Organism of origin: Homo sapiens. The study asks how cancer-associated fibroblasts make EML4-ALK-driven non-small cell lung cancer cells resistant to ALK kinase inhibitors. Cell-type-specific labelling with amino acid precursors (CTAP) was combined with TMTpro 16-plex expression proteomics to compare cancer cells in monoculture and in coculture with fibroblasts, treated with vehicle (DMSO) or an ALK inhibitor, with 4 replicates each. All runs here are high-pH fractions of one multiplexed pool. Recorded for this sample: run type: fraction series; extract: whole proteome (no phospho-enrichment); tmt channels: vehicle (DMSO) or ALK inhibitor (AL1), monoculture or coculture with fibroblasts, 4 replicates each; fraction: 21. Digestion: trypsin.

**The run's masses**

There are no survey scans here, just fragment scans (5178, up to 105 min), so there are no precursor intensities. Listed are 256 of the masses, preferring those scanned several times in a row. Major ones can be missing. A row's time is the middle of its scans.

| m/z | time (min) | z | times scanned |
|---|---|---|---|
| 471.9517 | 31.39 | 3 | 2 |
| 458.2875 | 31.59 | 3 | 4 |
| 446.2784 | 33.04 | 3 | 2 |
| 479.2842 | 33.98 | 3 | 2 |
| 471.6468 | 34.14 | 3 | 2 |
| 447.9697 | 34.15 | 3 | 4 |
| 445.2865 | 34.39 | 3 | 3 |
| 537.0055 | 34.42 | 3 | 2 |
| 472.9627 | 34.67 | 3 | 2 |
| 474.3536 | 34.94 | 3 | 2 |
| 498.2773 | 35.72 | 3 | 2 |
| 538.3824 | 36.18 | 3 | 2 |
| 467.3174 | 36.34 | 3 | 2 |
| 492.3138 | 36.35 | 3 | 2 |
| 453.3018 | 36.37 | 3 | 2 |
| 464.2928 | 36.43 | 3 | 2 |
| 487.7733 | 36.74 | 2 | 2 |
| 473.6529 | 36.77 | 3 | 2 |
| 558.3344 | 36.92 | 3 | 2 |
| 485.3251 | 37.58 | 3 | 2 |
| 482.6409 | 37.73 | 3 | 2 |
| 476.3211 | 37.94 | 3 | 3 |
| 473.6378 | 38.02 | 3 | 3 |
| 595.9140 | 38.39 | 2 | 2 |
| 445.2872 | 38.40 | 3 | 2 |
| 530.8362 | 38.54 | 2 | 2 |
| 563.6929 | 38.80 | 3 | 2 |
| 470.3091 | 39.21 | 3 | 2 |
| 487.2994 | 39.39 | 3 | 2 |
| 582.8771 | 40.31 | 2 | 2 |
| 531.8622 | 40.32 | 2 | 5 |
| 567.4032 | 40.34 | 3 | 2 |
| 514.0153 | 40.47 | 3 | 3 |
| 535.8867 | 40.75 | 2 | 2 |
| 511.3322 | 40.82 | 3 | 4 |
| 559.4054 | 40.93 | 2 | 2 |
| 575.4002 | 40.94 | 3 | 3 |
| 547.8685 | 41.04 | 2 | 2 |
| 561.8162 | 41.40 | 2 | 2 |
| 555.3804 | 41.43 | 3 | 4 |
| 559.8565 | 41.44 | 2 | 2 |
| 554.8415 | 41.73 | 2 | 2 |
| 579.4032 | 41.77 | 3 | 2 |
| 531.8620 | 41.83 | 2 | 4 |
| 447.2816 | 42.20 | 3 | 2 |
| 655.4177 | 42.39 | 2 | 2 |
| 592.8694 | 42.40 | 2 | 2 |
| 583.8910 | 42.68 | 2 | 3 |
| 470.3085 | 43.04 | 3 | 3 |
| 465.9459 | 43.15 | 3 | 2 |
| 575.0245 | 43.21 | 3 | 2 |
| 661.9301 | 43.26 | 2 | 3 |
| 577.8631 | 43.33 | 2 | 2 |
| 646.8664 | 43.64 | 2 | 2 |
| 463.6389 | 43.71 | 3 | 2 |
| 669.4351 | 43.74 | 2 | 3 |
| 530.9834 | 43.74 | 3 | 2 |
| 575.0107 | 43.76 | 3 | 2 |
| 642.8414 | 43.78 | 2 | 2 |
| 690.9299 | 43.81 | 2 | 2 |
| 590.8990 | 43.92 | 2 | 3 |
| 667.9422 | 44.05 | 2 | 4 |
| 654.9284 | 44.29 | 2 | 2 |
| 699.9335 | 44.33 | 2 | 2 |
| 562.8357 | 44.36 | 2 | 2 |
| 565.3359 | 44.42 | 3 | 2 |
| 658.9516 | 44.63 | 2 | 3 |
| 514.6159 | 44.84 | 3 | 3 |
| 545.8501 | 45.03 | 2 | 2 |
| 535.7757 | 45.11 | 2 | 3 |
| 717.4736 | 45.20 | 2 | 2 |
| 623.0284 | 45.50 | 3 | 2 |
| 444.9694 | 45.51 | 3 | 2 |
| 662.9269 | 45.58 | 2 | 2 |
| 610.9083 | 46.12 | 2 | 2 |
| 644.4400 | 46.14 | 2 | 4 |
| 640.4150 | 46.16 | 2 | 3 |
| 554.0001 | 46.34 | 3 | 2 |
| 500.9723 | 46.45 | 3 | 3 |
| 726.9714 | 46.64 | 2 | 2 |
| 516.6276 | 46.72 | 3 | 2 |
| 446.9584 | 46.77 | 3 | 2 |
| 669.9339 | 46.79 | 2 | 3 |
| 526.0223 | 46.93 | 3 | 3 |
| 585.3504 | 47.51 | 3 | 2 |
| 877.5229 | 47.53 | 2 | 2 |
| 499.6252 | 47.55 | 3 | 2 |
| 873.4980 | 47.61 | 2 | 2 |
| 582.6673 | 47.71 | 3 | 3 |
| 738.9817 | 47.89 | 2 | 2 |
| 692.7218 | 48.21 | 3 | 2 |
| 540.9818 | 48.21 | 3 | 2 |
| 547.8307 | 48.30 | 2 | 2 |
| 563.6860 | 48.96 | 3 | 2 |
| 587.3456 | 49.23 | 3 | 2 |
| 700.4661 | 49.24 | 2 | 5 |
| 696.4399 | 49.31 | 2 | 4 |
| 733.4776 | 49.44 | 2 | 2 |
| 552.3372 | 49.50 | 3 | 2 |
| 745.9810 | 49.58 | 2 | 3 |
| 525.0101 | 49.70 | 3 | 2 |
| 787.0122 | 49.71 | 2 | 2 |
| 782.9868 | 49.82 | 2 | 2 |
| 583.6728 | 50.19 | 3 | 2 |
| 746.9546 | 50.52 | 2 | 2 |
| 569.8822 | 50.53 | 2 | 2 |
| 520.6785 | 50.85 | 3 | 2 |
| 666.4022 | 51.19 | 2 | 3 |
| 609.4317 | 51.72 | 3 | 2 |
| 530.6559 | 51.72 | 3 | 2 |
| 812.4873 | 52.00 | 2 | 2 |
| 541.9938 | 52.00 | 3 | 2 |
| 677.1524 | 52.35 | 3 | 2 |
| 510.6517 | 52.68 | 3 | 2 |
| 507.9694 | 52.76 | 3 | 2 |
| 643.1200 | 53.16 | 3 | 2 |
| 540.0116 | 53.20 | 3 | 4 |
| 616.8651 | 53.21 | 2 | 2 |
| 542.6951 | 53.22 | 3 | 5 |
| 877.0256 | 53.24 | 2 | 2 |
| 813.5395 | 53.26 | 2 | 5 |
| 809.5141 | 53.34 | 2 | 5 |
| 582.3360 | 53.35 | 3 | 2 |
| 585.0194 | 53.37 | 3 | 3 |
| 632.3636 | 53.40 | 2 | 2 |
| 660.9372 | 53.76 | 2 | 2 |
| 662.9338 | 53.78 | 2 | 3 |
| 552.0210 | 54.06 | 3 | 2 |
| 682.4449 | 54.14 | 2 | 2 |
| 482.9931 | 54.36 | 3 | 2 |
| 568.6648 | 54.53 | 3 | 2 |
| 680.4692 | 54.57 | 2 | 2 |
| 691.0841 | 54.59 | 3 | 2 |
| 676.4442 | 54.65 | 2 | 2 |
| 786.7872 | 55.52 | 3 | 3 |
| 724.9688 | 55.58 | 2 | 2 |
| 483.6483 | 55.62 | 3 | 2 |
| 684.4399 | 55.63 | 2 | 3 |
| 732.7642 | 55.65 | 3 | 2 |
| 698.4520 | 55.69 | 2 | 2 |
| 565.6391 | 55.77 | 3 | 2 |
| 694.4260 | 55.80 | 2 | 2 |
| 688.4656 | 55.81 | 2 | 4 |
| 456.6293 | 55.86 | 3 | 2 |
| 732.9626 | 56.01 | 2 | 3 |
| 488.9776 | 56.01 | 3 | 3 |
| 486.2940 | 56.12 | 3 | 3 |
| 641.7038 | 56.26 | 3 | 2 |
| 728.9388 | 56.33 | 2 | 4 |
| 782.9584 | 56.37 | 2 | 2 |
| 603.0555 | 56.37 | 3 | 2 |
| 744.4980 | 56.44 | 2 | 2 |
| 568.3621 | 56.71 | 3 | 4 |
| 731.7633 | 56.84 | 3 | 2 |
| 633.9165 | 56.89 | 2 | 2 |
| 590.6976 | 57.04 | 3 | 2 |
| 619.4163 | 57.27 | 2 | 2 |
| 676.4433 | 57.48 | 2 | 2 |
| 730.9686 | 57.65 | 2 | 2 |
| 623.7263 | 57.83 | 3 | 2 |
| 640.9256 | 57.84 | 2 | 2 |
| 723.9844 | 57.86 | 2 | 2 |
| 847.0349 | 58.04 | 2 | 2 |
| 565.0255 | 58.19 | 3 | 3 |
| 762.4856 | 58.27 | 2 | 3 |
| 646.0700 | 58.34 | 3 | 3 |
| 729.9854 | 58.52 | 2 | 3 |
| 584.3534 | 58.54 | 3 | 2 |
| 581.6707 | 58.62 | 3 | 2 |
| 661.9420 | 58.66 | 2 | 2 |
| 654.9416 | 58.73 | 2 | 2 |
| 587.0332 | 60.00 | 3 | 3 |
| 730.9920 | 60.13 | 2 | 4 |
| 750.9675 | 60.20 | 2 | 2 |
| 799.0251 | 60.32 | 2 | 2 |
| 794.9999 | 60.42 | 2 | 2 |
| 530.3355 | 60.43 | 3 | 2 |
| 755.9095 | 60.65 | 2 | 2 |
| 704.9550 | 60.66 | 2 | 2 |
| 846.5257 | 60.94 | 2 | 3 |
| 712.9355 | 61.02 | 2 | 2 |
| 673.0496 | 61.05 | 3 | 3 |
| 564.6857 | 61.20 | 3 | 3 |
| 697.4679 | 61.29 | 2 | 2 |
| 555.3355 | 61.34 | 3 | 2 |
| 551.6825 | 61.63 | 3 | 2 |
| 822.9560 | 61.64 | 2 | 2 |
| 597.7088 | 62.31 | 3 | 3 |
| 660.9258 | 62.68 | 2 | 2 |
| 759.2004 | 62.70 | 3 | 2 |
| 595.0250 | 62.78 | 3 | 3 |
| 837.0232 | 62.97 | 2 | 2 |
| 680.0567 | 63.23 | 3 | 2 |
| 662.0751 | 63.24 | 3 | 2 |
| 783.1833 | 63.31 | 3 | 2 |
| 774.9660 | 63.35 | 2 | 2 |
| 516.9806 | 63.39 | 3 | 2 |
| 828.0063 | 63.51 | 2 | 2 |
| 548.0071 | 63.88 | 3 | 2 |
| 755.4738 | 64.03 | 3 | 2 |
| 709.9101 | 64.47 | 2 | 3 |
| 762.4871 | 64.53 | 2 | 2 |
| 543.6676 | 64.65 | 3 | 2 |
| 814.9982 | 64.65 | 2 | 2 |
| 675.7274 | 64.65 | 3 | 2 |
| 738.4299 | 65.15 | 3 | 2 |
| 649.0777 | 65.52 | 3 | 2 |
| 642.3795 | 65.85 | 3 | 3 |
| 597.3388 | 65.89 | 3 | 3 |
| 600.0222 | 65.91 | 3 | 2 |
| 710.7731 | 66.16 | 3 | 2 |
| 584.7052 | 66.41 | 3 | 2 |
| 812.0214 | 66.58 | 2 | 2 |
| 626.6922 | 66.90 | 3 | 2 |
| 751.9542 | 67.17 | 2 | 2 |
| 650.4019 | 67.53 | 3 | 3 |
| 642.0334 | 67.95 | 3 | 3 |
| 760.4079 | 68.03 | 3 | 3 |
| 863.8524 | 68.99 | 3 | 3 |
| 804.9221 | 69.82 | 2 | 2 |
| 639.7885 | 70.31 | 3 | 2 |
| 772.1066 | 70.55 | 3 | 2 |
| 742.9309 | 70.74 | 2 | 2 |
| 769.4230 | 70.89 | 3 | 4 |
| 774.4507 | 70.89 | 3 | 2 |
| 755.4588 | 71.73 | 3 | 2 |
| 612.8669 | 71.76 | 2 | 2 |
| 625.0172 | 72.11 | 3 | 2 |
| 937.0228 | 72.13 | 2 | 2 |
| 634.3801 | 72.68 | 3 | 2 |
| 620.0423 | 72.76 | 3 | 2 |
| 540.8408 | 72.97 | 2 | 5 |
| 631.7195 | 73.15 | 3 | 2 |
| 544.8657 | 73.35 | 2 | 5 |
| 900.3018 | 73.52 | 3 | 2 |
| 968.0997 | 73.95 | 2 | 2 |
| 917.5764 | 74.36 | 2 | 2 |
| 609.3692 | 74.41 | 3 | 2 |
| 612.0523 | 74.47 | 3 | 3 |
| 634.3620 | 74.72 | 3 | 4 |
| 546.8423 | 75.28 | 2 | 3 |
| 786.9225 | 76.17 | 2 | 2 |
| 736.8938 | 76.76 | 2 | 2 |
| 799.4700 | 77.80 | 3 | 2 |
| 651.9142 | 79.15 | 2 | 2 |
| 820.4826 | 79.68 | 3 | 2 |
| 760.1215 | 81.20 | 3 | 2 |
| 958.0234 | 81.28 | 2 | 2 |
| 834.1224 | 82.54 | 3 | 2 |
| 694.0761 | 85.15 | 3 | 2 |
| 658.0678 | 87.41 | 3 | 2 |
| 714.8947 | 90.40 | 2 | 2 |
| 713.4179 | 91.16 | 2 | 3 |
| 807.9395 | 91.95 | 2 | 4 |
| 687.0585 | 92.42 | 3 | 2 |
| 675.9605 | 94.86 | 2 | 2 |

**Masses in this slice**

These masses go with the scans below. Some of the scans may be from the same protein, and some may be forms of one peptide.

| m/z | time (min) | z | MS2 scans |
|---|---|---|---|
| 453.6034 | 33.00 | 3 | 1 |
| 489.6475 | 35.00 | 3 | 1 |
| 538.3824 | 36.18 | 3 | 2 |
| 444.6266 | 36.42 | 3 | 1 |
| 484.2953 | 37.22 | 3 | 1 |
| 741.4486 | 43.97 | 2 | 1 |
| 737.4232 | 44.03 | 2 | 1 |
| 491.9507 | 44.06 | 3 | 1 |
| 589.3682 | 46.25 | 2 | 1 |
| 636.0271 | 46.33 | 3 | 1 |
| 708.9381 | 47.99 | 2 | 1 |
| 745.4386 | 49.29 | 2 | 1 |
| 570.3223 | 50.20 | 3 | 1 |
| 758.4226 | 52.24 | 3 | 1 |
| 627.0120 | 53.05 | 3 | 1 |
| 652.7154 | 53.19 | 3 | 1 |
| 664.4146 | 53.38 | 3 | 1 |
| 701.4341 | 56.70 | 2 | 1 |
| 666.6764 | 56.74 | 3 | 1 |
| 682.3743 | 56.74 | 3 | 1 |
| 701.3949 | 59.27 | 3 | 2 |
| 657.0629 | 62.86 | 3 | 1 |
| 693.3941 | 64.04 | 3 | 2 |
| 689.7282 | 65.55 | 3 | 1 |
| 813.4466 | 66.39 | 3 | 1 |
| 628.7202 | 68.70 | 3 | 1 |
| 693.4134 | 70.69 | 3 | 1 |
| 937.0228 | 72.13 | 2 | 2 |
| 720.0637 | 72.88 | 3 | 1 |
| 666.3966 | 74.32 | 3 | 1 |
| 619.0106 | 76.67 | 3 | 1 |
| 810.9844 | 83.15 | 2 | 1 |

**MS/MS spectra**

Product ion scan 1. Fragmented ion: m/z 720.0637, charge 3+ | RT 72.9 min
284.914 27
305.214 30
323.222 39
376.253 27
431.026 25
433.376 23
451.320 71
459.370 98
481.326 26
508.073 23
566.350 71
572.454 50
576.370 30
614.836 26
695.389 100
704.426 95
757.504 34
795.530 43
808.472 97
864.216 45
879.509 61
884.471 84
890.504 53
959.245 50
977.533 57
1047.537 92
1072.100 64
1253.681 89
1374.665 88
Possible peptides:
1. (+304.21)-ASLQWFNQALEDK(+304.21)	0.99
Protein: Nuclear envelope pore membrane protein POM 121 (POM121, Q96HA1) (or a close relative)
Peak labels:
intact tag	305.214
b1	376.253
y1	451.320
y2	566.350
b3	576.370
y3	695.389
b4	704.426
y4	808.472
y5	879.509
b5	890.504

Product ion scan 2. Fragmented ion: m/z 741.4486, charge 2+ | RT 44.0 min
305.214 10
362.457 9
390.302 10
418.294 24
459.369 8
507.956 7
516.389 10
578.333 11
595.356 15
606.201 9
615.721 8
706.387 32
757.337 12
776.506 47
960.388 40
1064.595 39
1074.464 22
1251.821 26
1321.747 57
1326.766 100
Possible peptides: not identified

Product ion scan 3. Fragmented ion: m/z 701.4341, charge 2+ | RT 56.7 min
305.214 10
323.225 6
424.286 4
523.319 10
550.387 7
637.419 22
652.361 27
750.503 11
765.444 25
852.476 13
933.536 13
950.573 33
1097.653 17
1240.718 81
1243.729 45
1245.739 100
Possible peptides:
1. (+304.21)-FAELSVK(+304.21)	0.99
Protein: Mitochondrial 10-formyltetrahydrofolate dehydrogenase (ALDH1L2, Q3SY69)
Peak labels:
intact tag	305.214
a1	424.286
b2	523.319
y2	550.387
y3	637.419
b3	652.361
y4	750.503
b4	765.444
b5	852.476
b6-H2O	933.536
y6	950.573

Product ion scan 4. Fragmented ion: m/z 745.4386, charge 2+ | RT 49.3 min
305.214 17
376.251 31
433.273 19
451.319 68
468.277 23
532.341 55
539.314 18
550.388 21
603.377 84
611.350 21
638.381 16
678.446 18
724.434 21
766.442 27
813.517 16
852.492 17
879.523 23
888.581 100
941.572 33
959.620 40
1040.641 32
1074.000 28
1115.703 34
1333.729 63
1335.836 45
Possible peptides:
1. (+304.21)-YAVQIC(+57.02)K(+304.21)	0.99
Protein: Tyrosine-protein kinase JAK1 (JAK1, P23458)
Peak labels:
intact tag	305.214
y1	451.319
b1	468.277
b2	539.314
y2	611.350
b3	638.381
y3	724.434
b4	766.442
y4	852.492
b5	879.523

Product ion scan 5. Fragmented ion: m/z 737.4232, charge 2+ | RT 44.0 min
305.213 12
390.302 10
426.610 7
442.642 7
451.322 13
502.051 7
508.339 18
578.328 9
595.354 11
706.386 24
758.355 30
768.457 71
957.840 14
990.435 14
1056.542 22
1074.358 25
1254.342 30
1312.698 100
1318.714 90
Possible peptides:
1. (+304.21)-LC(+57.02)QPYGK(+304.21)	0.98
Protein: RNA-binding motif, single-stranded-interacting protein 2 (RBMS2, Q15434) (or a close relative)
Peak labels:
intact tag	305.213
a1	390.302
y1	451.322
y2	508.339
b2	578.328
b3	706.386
y4	768.457
y6	1056.542

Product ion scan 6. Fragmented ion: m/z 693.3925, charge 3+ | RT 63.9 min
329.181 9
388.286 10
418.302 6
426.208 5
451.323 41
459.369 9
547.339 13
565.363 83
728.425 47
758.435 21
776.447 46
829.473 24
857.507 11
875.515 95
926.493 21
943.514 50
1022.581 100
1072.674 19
Possible peptides:
1. (+304.21)-LEAGTVFINTYNK(+304.21)	0.90
Protein: Mitochondrial 10-formyltetrahydrofolate dehydrogenase (ALDH1L2, Q3SY69)
Peak labels:
int. INT	329.181
b1	418.302
y1	451.323
b2	547.339
y2	565.363
y3	728.425
b5-H2O	758.435
b5	776.447
y4	829.473
b6-H2O	857.507
b6	875.515
y5-NH3	926.493
y5	943.514
b7	1022.581

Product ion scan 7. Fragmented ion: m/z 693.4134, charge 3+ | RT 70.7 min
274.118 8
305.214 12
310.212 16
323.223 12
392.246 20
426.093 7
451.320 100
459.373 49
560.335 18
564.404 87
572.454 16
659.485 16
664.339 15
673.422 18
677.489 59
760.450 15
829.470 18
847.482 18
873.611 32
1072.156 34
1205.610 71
Possible peptides:
1. (+304.21)-SPALSSWGDPVLLK(+304.21)	0.90
Protein: Protein O-linked-mannose beta-1,2-N-acetylglucosaminyltransferase 1 (POMGNT1, Q8WZA1)
Peak labels:
int. SW	274.118
intact tag	305.214
int. PVL	310.212
b1	392.246
y1	451.320
b3	560.335
y2	564.404
b4	673.422
y3	677.489
b5	760.450
b6-H2O	829.470
b6	847.482
y5	873.611
b9	1205.610

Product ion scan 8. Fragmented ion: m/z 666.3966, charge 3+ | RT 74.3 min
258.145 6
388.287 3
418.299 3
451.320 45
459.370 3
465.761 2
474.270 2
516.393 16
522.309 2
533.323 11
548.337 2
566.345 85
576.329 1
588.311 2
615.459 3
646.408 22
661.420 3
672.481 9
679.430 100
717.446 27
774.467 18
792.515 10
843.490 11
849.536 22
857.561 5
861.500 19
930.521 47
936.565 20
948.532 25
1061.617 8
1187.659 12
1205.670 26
Possible peptides:
1. (+304.21)-IDLAGSSLSGILDK(+304.21)	0.99
Protein: SH3 domain-containing kinase-binding protein 1 (SH3KBP1, Q96B97)
Peak labels:
int. LSG	258.145
b1	418.299
y1	451.320
b2	533.323
y2-H2O	548.337
y2	566.345
b3	646.408
y3-H2O	661.420
y3	679.430
b4	717.446
b5	774.467
y4	792.515
b6-H2O	843.490
y5	849.536
b6	861.500
b7-H2O	930.521
y6	936.565
b7	948.532
b8	1061.617
b10-H2O	1187.659
b10	1205.670

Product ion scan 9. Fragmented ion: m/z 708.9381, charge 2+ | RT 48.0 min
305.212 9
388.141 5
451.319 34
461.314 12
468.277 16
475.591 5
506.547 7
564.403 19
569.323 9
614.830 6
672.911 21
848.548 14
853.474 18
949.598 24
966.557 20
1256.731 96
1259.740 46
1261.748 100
Possible peptides:
1. (+304.21)-YTGNIIK(+304.21)	0.95
Protein: Serine palmitoyltransferase 2 (SPTLC2, O15270)
Peak labels:
intact tag	305.212
y1	451.319
b1	468.277
y2	564.403
b2	569.323
y5	848.548
b5	853.474
y6	949.598
b6	966.557

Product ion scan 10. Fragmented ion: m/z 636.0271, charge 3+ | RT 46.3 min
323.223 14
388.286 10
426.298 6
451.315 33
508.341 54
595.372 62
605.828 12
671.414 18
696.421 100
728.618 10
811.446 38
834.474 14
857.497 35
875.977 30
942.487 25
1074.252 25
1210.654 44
Possible peptides:
1. (+304.21)-RNIYLMDTSGK(+304.21)	0.99
Protein: Replication protein A 70 kDa DNA-binding subunit (RPA1, P27694)
Peak labels:
y1	451.315
y2	508.341
y3	595.372
b7^2	605.828
b3-NH3	671.414
y4	696.421
y5	811.446
b4-NH3	834.474
y6	942.487
b7	1210.654

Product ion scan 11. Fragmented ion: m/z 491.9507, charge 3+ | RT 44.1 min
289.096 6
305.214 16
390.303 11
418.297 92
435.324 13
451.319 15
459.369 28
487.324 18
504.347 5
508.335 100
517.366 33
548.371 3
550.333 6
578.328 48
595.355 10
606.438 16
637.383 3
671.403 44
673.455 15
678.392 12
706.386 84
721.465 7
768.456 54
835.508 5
The same neutral mass as scan 5, in a different charge state and at about the same time. Recurring here: scan 5's b2, b3, y1, y2 and y4.
Possible peptides:
1. (+304.21)-LC(+57.02)QPYGK(+304.21)	0.99
Protein: RNA-binding motif, single-stranded-interacting protein 2 (RBMS2, Q15434) (or a close relative)
Peak labels:
int. C(+57.02)Q	289.096
intact tag	305.214
a1	390.303
b1	418.297
y1	451.319
y2	508.335
a2	550.333
b2	578.328
y3	671.403
a3	678.392
b3	706.386
y4	768.456

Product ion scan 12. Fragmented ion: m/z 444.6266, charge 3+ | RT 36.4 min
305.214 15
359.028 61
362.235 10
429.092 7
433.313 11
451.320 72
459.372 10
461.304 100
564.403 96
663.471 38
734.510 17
Possible peptides:
1. (+304.21)-GVHAVLK(+304.21)	0.98
Protein: E3 ubiquitin-protein ligase UBR5 (UBR5, O95071)
Peak labels:
intact tag	305.214
b1	362.235
a2	433.313
y1	451.320
b2	461.304
y2	564.403
y3	663.471
y4	734.510

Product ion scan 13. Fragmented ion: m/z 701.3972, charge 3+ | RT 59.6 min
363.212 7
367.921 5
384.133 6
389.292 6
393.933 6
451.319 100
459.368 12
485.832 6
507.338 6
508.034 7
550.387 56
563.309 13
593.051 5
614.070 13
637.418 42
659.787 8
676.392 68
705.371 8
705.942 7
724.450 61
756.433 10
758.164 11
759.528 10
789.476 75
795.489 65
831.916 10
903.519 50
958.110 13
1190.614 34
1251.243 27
Possible peptides:
1. (+304.21)-SGNIINMSSVASSVK(+304.21)	0.99
Protein: Dehydrogenase/reductase SDR family member 6 (BDH2, Q9BUT1)
Peak labels:
y1	451.319
y2	550.387
b3	563.309
y3	637.418
b4	676.392
y4	724.450
b5	789.476
y5	795.489
b6	903.519
b9-H2O	1190.614

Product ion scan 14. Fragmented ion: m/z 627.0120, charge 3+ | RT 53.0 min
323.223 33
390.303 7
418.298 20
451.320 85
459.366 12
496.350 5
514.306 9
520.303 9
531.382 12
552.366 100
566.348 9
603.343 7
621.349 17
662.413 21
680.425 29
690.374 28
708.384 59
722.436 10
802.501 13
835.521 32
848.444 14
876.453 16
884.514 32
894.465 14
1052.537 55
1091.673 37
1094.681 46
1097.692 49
Possible peptides:
1. (+304.21)-AGSTSWTGFQTK(+304.21)	0.99
Protein: RNA-binding protein 28 (RBM28, Q9NW13)
Peak labels:
y1	451.320
b3	520.303
y2	552.366
b4-H2O	603.343
b4	621.349
y3-H2O	662.413
y3	680.425
b5-H2O	690.374
b5	708.384
b6-H2O	876.453
y5	884.514
b6	894.465
b8	1052.537

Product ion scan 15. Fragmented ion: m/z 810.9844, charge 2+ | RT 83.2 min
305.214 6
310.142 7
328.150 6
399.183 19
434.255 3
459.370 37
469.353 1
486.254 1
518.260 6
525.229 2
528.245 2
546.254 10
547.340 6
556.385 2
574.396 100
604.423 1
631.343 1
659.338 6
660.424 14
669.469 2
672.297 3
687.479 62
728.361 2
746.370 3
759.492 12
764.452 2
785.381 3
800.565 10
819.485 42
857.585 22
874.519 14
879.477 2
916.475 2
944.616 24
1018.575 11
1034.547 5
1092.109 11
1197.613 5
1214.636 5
Possible peptides: no confident match

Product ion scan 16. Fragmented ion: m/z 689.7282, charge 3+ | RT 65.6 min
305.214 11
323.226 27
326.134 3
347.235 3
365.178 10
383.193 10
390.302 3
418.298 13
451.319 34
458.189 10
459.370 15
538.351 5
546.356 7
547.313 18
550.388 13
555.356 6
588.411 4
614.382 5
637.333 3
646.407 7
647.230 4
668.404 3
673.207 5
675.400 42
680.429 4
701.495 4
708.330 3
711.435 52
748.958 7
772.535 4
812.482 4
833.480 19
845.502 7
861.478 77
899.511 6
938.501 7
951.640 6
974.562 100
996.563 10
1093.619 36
Possible peptides:
1. (+304.21)-IQEWIPPSTPYK(+304.21)	0.99
Protein: NADH dehydrogenase [ubiquinone] 1 alpha subcomplex subunit 12 (NDUFA12, Q9UI09)
Peak labels:
intact tag	305.214
int. PPST	383.193
a1	390.302
b1	418.298
y1	451.319
b2	546.356
y7^2	547.313
y2	614.382
b3	675.400
y3	711.435
y4	812.482
a4	833.480
b4	861.478
y5	899.511
b5	974.562
y6	996.563
y7	1093.619

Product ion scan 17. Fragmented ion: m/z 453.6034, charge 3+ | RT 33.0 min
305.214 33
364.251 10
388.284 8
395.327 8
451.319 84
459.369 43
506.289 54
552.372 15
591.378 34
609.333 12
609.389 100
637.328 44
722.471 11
Possible peptides:
1. (+304.21)-GGSMLGTK(+304.21)	0.99
Protein: ATP-dependent 6-phosphofructokinase, liver type (PFKL, P17858)
Peak labels:
intact tag	305.214
y1	451.319
b3	506.289
y2	552.372
y3-H2O	591.378
a4	609.333
y3	609.389
b4	637.328
y4	722.471

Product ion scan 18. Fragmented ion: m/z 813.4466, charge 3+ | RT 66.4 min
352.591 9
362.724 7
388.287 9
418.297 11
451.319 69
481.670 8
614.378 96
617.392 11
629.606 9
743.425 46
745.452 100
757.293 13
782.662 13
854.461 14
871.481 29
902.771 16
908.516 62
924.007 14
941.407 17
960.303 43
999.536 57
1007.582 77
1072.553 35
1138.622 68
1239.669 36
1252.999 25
Possible peptides:
1. (+304.21)-LAQQYVMTSLQQEYK(+304.21)	0.99
Protein: Focal adhesion kinase 1 (PTK2, Q05397)
Peak labels:
b1	418.297
y1	451.319
y2	614.378
b3	617.392
y3	743.425
b4	745.452
y4-NH3	854.461
y4	871.481
b5	908.516
y5	999.536
b6	1007.582
b7	1138.622
b8	1239.669

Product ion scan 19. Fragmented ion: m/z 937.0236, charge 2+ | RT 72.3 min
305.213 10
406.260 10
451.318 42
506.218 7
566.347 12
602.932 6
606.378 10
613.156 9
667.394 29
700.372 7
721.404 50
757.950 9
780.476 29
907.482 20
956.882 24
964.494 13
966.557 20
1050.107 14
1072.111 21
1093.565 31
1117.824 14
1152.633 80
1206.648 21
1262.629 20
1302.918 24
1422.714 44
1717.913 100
Possible peptides:
1. (+304.21)-TSLDWWITDK(+304.21)	0.99
Protein: Lysosome membrane protein 2 (SCARB2, Q14108)
Peak labels:
intact tag	305.213
b1	406.260
y1	451.318
y2	566.347
b3	606.378
y3	667.394
b4	721.404
y4	780.476
b5	907.482
y5	966.557
b6	1093.565
y6	1152.633
b7	1206.648
b9	1422.714

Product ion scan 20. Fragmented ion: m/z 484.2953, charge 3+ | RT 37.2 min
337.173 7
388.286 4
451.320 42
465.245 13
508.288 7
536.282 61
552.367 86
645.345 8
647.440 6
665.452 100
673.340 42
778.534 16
Possible peptides:
1. (+304.21)-C(+57.02)AHILTK(+304.21)	0.99
Protein: Coatomer subunit gamma-1 (COPG1, Q9Y678)
Peak labels:
b3^2	337.173
y1	451.320
b1	465.245
a2	508.288
b2	536.282
y2	552.367
a3	645.345
y3-H2O	647.440
y3	665.452
b3	673.340
y4	778.534

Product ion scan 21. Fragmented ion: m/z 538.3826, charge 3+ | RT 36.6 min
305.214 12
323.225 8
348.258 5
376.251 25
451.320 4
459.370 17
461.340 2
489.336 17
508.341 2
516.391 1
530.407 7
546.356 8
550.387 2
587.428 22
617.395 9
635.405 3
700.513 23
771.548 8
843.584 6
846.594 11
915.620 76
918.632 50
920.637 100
Possible peptides: unidentified

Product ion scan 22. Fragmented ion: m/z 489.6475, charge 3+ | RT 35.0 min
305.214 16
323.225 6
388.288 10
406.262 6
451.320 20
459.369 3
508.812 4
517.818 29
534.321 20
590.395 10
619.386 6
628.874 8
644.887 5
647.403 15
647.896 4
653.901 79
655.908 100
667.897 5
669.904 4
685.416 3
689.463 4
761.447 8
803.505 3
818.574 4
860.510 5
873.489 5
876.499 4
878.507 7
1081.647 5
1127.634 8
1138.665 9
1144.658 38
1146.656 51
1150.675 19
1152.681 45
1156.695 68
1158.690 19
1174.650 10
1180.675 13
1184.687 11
Possible peptides:
1. (+304.21)-TAGINVRK(+304.21)	0.90
Protein: T-complex protein 1 subunit delta (CCT4, P50991)
Peak labels:
intact tag	305.214
b1	406.262
y1	451.320
b7^2	508.812
b3	534.321
y2-NH3	590.395
b4	647.403
y3-NH3	689.463
b5	761.447
y4-NH3	803.505
b6	860.510

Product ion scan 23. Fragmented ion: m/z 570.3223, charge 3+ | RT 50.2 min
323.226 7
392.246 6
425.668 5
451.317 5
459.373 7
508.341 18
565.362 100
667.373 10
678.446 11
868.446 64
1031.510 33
Possible peptides:
1. (+304.21)-SFGASGGYIGGK(+304.21)	0.99
Protein: Serine palmitoyltransferase 2 (SPTLC2, O15270)
Peak labels:
b1	392.246
y1	451.317
y2	508.341
y3	565.362
b4	667.373
y4	678.446
b7	868.446
b8	1031.510

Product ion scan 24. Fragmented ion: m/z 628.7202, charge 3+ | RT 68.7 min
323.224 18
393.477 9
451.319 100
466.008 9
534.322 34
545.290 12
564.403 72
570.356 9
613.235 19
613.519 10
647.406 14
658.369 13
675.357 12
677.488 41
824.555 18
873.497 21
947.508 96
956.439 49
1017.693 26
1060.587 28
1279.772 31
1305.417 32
Possible peptides:
1. (+304.21)-TQIDGQLFLIK(+304.21)	0.99
Protein: Conserved oligomeric Golgi complex subunit 3 (COG3, Q96JB2)
Peak labels:
y1	451.319
b2	534.322
y2	564.403
b3	647.406
y3	677.488
y4	824.555
b6	947.508
b7	1060.587

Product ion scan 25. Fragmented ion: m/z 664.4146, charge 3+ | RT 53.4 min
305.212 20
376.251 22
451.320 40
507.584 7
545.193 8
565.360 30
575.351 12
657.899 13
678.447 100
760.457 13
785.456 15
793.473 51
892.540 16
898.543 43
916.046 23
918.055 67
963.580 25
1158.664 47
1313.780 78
Possible peptides:
1. (+304.21)-AAGAARIIAVDINK(+304.21)	0.99
Protein: All-trans-retinol dehydrogenase [NAD(+)] ADH1B (ADH1B, P00325) (or a close relative)
Peak labels:
intact tag	305.212
b1	376.251
y1	451.320
y2	565.360
b4	575.351
y3	678.447
b6-NH3	785.456
y4	793.473
y5	892.540
b7-NH3	898.543
y6	963.580
b11	1313.780

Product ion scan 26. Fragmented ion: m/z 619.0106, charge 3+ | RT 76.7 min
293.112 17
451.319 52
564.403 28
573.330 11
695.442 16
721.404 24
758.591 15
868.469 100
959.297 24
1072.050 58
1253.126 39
Possible peptides:
1. (+304.21)-TLDSFYEMLK(+304.21)	0.99
Protein: Inositol 1,4,5-trisphosphate receptor-interacting protein (ITPRIP, Q8IWB1)
Peak labels:
int. YE	293.112
y1	451.319
y2	564.403
y3	695.442
b4	721.404
b5	868.469

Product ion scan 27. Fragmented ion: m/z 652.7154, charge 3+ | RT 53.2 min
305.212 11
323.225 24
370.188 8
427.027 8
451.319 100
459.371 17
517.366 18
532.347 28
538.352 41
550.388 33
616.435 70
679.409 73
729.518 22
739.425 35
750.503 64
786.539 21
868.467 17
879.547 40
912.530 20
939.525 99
Possible peptides:
1. (+304.21)-LVVLGSSQESNSK(+304.21)	0.99
Protein: Tetratricopeptide repeat protein 28 (TTC28, Q96AY4)
Peak labels:
intact tag	305.212
y1	451.319
b2	517.366
y2	538.352
b3	616.435
b4	729.518
y4	739.425
b5	786.539
y5	868.467

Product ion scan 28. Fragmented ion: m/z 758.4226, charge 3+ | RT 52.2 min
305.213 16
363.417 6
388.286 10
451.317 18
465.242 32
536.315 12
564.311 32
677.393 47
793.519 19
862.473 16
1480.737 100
Possible peptides:
1. (+304.21)-C(+57.02)VINATGPFTDSVRK(+304.21)	0.90
Protein: Glycerol-3-phosphate dehydrogenase, mitochondrial (GPD2, P43304)
Peak labels:
intact tag	305.213
y1	451.317
b1	465.242
a2	536.315
b2	564.311
b3	677.393
y4	793.519
b5	862.473
b11	1480.737

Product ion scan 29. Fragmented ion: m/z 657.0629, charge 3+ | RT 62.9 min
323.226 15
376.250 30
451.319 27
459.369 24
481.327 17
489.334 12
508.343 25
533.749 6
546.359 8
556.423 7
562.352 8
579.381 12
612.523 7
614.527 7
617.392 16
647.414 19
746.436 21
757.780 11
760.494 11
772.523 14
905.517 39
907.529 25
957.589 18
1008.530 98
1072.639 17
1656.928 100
Possible peptides:
1. (+304.21)-ALQEFDLALRGK(+304.21)	0.99
Protein: Probable ATP-dependent RNA helicase DDX27 (DDX27, Q96GQ7)
Peak labels:
b1	376.250
y1	451.319
y6^2	481.327
b2	489.334
y2	508.343
b3	617.392
y3-NH3	647.414
b4	746.436
y4-NH3	760.494
b6	1008.530

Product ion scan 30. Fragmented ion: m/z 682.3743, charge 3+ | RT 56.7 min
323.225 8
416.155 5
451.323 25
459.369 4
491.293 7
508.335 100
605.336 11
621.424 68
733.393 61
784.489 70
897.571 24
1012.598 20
Possible peptides:
1. (+304.21)-WNQHYDLYIGK(+304.21)	0.99
Protein: E3 ubiquitin-protein ligase SMURF2 (SMURF2, Q9HAU4)
Peak labels:
int. HYD	416.155
y1	451.323
b1	491.293
y2	508.335
b2	605.336
y3	621.424
b3	733.393
y4	784.489
y5	897.571
y6	1012.598

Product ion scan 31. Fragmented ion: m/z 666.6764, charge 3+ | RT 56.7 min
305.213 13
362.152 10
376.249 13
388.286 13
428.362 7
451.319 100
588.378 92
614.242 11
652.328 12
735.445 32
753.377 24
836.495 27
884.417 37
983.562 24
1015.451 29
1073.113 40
Possible peptides:
1. (+304.21)-AM(+15.99)ETMMFTFHK(+304.21)	0.99
Protein: Protein S100-A10 (S100A10, P60903)
Peak labels:
intact tag	305.213
b1	376.249
y1	451.319
y2	588.378
b3	652.328
y3	735.445
b4	753.377
y4	836.495
b5	884.417
y5	983.562
b6	1015.451

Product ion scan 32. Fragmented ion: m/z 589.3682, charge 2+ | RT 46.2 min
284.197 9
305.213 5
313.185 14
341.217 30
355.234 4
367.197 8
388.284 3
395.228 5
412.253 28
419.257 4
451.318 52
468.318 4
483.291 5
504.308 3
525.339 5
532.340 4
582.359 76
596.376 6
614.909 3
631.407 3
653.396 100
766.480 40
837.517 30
Possible peptides:
1. VIQALAMK(+304.21)	0.99
Protein: Leucine-rich PPR motif-containing protein, mitochondrial (LRPPRC, P42704)
Peak labels:
intact tag	305.213
int. IQA	313.185
b3	341.217
b4-NH3	395.228
b4	412.253
y1	451.318
y6^2	483.291
b5	525.339
y2	582.359
b6	596.376
y3	653.396
y4	766.480
y5	837.517

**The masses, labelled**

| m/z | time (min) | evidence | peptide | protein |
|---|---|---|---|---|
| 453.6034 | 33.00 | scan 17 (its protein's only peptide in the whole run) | (+304.21)-GGSMLGTK(+304.21) | PFKL (rests on one peptide) |
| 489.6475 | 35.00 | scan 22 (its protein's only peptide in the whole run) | (+304.21)-TAGINVRK(+304.21) | CCT4 (rests on one peptide) |
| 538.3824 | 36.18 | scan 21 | not assigned | - |
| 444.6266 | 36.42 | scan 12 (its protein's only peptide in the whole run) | (+304.21)-GVHAVLK(+304.21) | UBR5 (rests on one peptide) |
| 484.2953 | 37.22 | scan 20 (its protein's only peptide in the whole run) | (+304.21)-C(+57.02)AHILTK(+304.21) | COPG1 (rests on one peptide) |
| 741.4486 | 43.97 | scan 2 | not assigned | - |
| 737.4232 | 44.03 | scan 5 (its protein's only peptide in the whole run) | (+304.21)-LC(+57.02)QPYGK(+304.21) | RBMS2 (or a close relative) (rests on one peptide) |
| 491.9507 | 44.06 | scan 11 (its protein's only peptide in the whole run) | (+304.21)-LC(+57.02)QPYGK(+304.21) | RBMS2 (or a close relative) (rests on one peptide) |
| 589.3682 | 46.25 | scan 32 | VIQALAMK(+304.21) | LRPPRC |
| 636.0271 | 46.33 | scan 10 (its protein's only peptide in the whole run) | (+304.21)-RNIYLMDTSGK(+304.21) | RPA1 (rests on one peptide) |
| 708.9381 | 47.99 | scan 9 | (+304.21)-YTGNIIK(+304.21) | SPTLC2 |
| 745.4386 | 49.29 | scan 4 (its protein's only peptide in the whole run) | (+304.21)-YAVQIC(+57.02)K(+304.21) | JAK1 (rests on one peptide) |
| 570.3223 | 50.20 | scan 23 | (+304.21)-SFGASGGYIGGK(+304.21) | SPTLC2 |
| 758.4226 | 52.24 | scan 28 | (+304.21)-C(+57.02)VINATGPFTDSVRK(+304.21) | GPD2 |
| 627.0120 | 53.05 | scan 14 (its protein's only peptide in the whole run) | (+304.21)-AGSTSWTGFQTK(+304.21) | RBM28 (rests on one peptide) |
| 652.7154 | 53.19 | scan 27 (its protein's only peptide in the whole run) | (+304.21)-LVVLGSSQESNSK(+304.21) | TTC28 (rests on one peptide) |
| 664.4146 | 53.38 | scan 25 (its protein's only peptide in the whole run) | (+304.21)-AAGAARIIAVDINK(+304.21) | ADH1B (or a close relative) (rests on one peptide) |
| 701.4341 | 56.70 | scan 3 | (+304.21)-FAELSVK(+304.21) | ALDH1L2 |
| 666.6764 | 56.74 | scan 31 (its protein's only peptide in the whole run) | (+304.21)-AM(+15.99)ETMMFTFHK(+304.21) | S100A10 (rests on one peptide) |
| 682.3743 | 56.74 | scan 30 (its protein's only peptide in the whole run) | (+304.21)-WNQHYDLYIGK(+304.21) | SMURF2 (rests on one peptide) |
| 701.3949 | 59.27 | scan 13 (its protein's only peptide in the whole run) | (+304.21)-SGNIINMSSVASSVK(+304.21) | BDH2 (rests on one peptide) |
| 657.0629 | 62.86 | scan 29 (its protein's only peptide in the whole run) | (+304.21)-ALQEFDLALRGK(+304.21) | DDX27 (rests on one peptide) |
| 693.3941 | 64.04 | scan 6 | (+304.21)-LEAGTVFINTYNK(+304.21) | ALDH1L2 |
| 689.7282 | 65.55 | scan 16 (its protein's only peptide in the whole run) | (+304.21)-IQEWIPPSTPYK(+304.21) | NDUFA12 (rests on one peptide) |
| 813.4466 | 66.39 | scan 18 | (+304.21)-LAQQYVMTSLQQEYK(+304.21) | PTK2 |
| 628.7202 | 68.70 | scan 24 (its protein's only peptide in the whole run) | (+304.21)-TQIDGQLFLIK(+304.21) | COG3 (rests on one peptide) |
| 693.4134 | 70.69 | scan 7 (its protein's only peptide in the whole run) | (+304.21)-SPALSSWGDPVLLK(+304.21) | POMGNT1 (rests on one peptide) |
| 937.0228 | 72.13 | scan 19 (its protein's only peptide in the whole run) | (+304.21)-TSLDWWITDK(+304.21) | SCARB2 (rests on one peptide) |
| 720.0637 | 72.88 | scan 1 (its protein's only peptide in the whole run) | (+304.21)-ASLQWFNQALEDK(+304.21) | POM121 (or a close relative) (rests on one peptide) |
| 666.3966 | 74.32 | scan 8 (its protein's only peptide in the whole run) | (+304.21)-IDLAGSSLSGILDK(+304.21) | SH3KBP1 (rests on one peptide) |
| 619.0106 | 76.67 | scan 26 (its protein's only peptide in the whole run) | (+304.21)-TLDSFYEMLK(+304.21) | ITPRIP (rests on one peptide) |
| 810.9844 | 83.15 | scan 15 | not assigned | - |

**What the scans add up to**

- Scans 3 and 6: 2 peptides of Mitochondrial 10-formyltetrahydrofolate dehydrogenase (ALDH1L2, Q3SY69). These scans cover residues 630-636 and 874-886 of its 923 residues.
- Scans 9 and 23: 2 peptides of Serine palmitoyltransferase 2 (SPTLC2, O15270). These scans cover residues 162-168 and 380-391 of its 562 residues.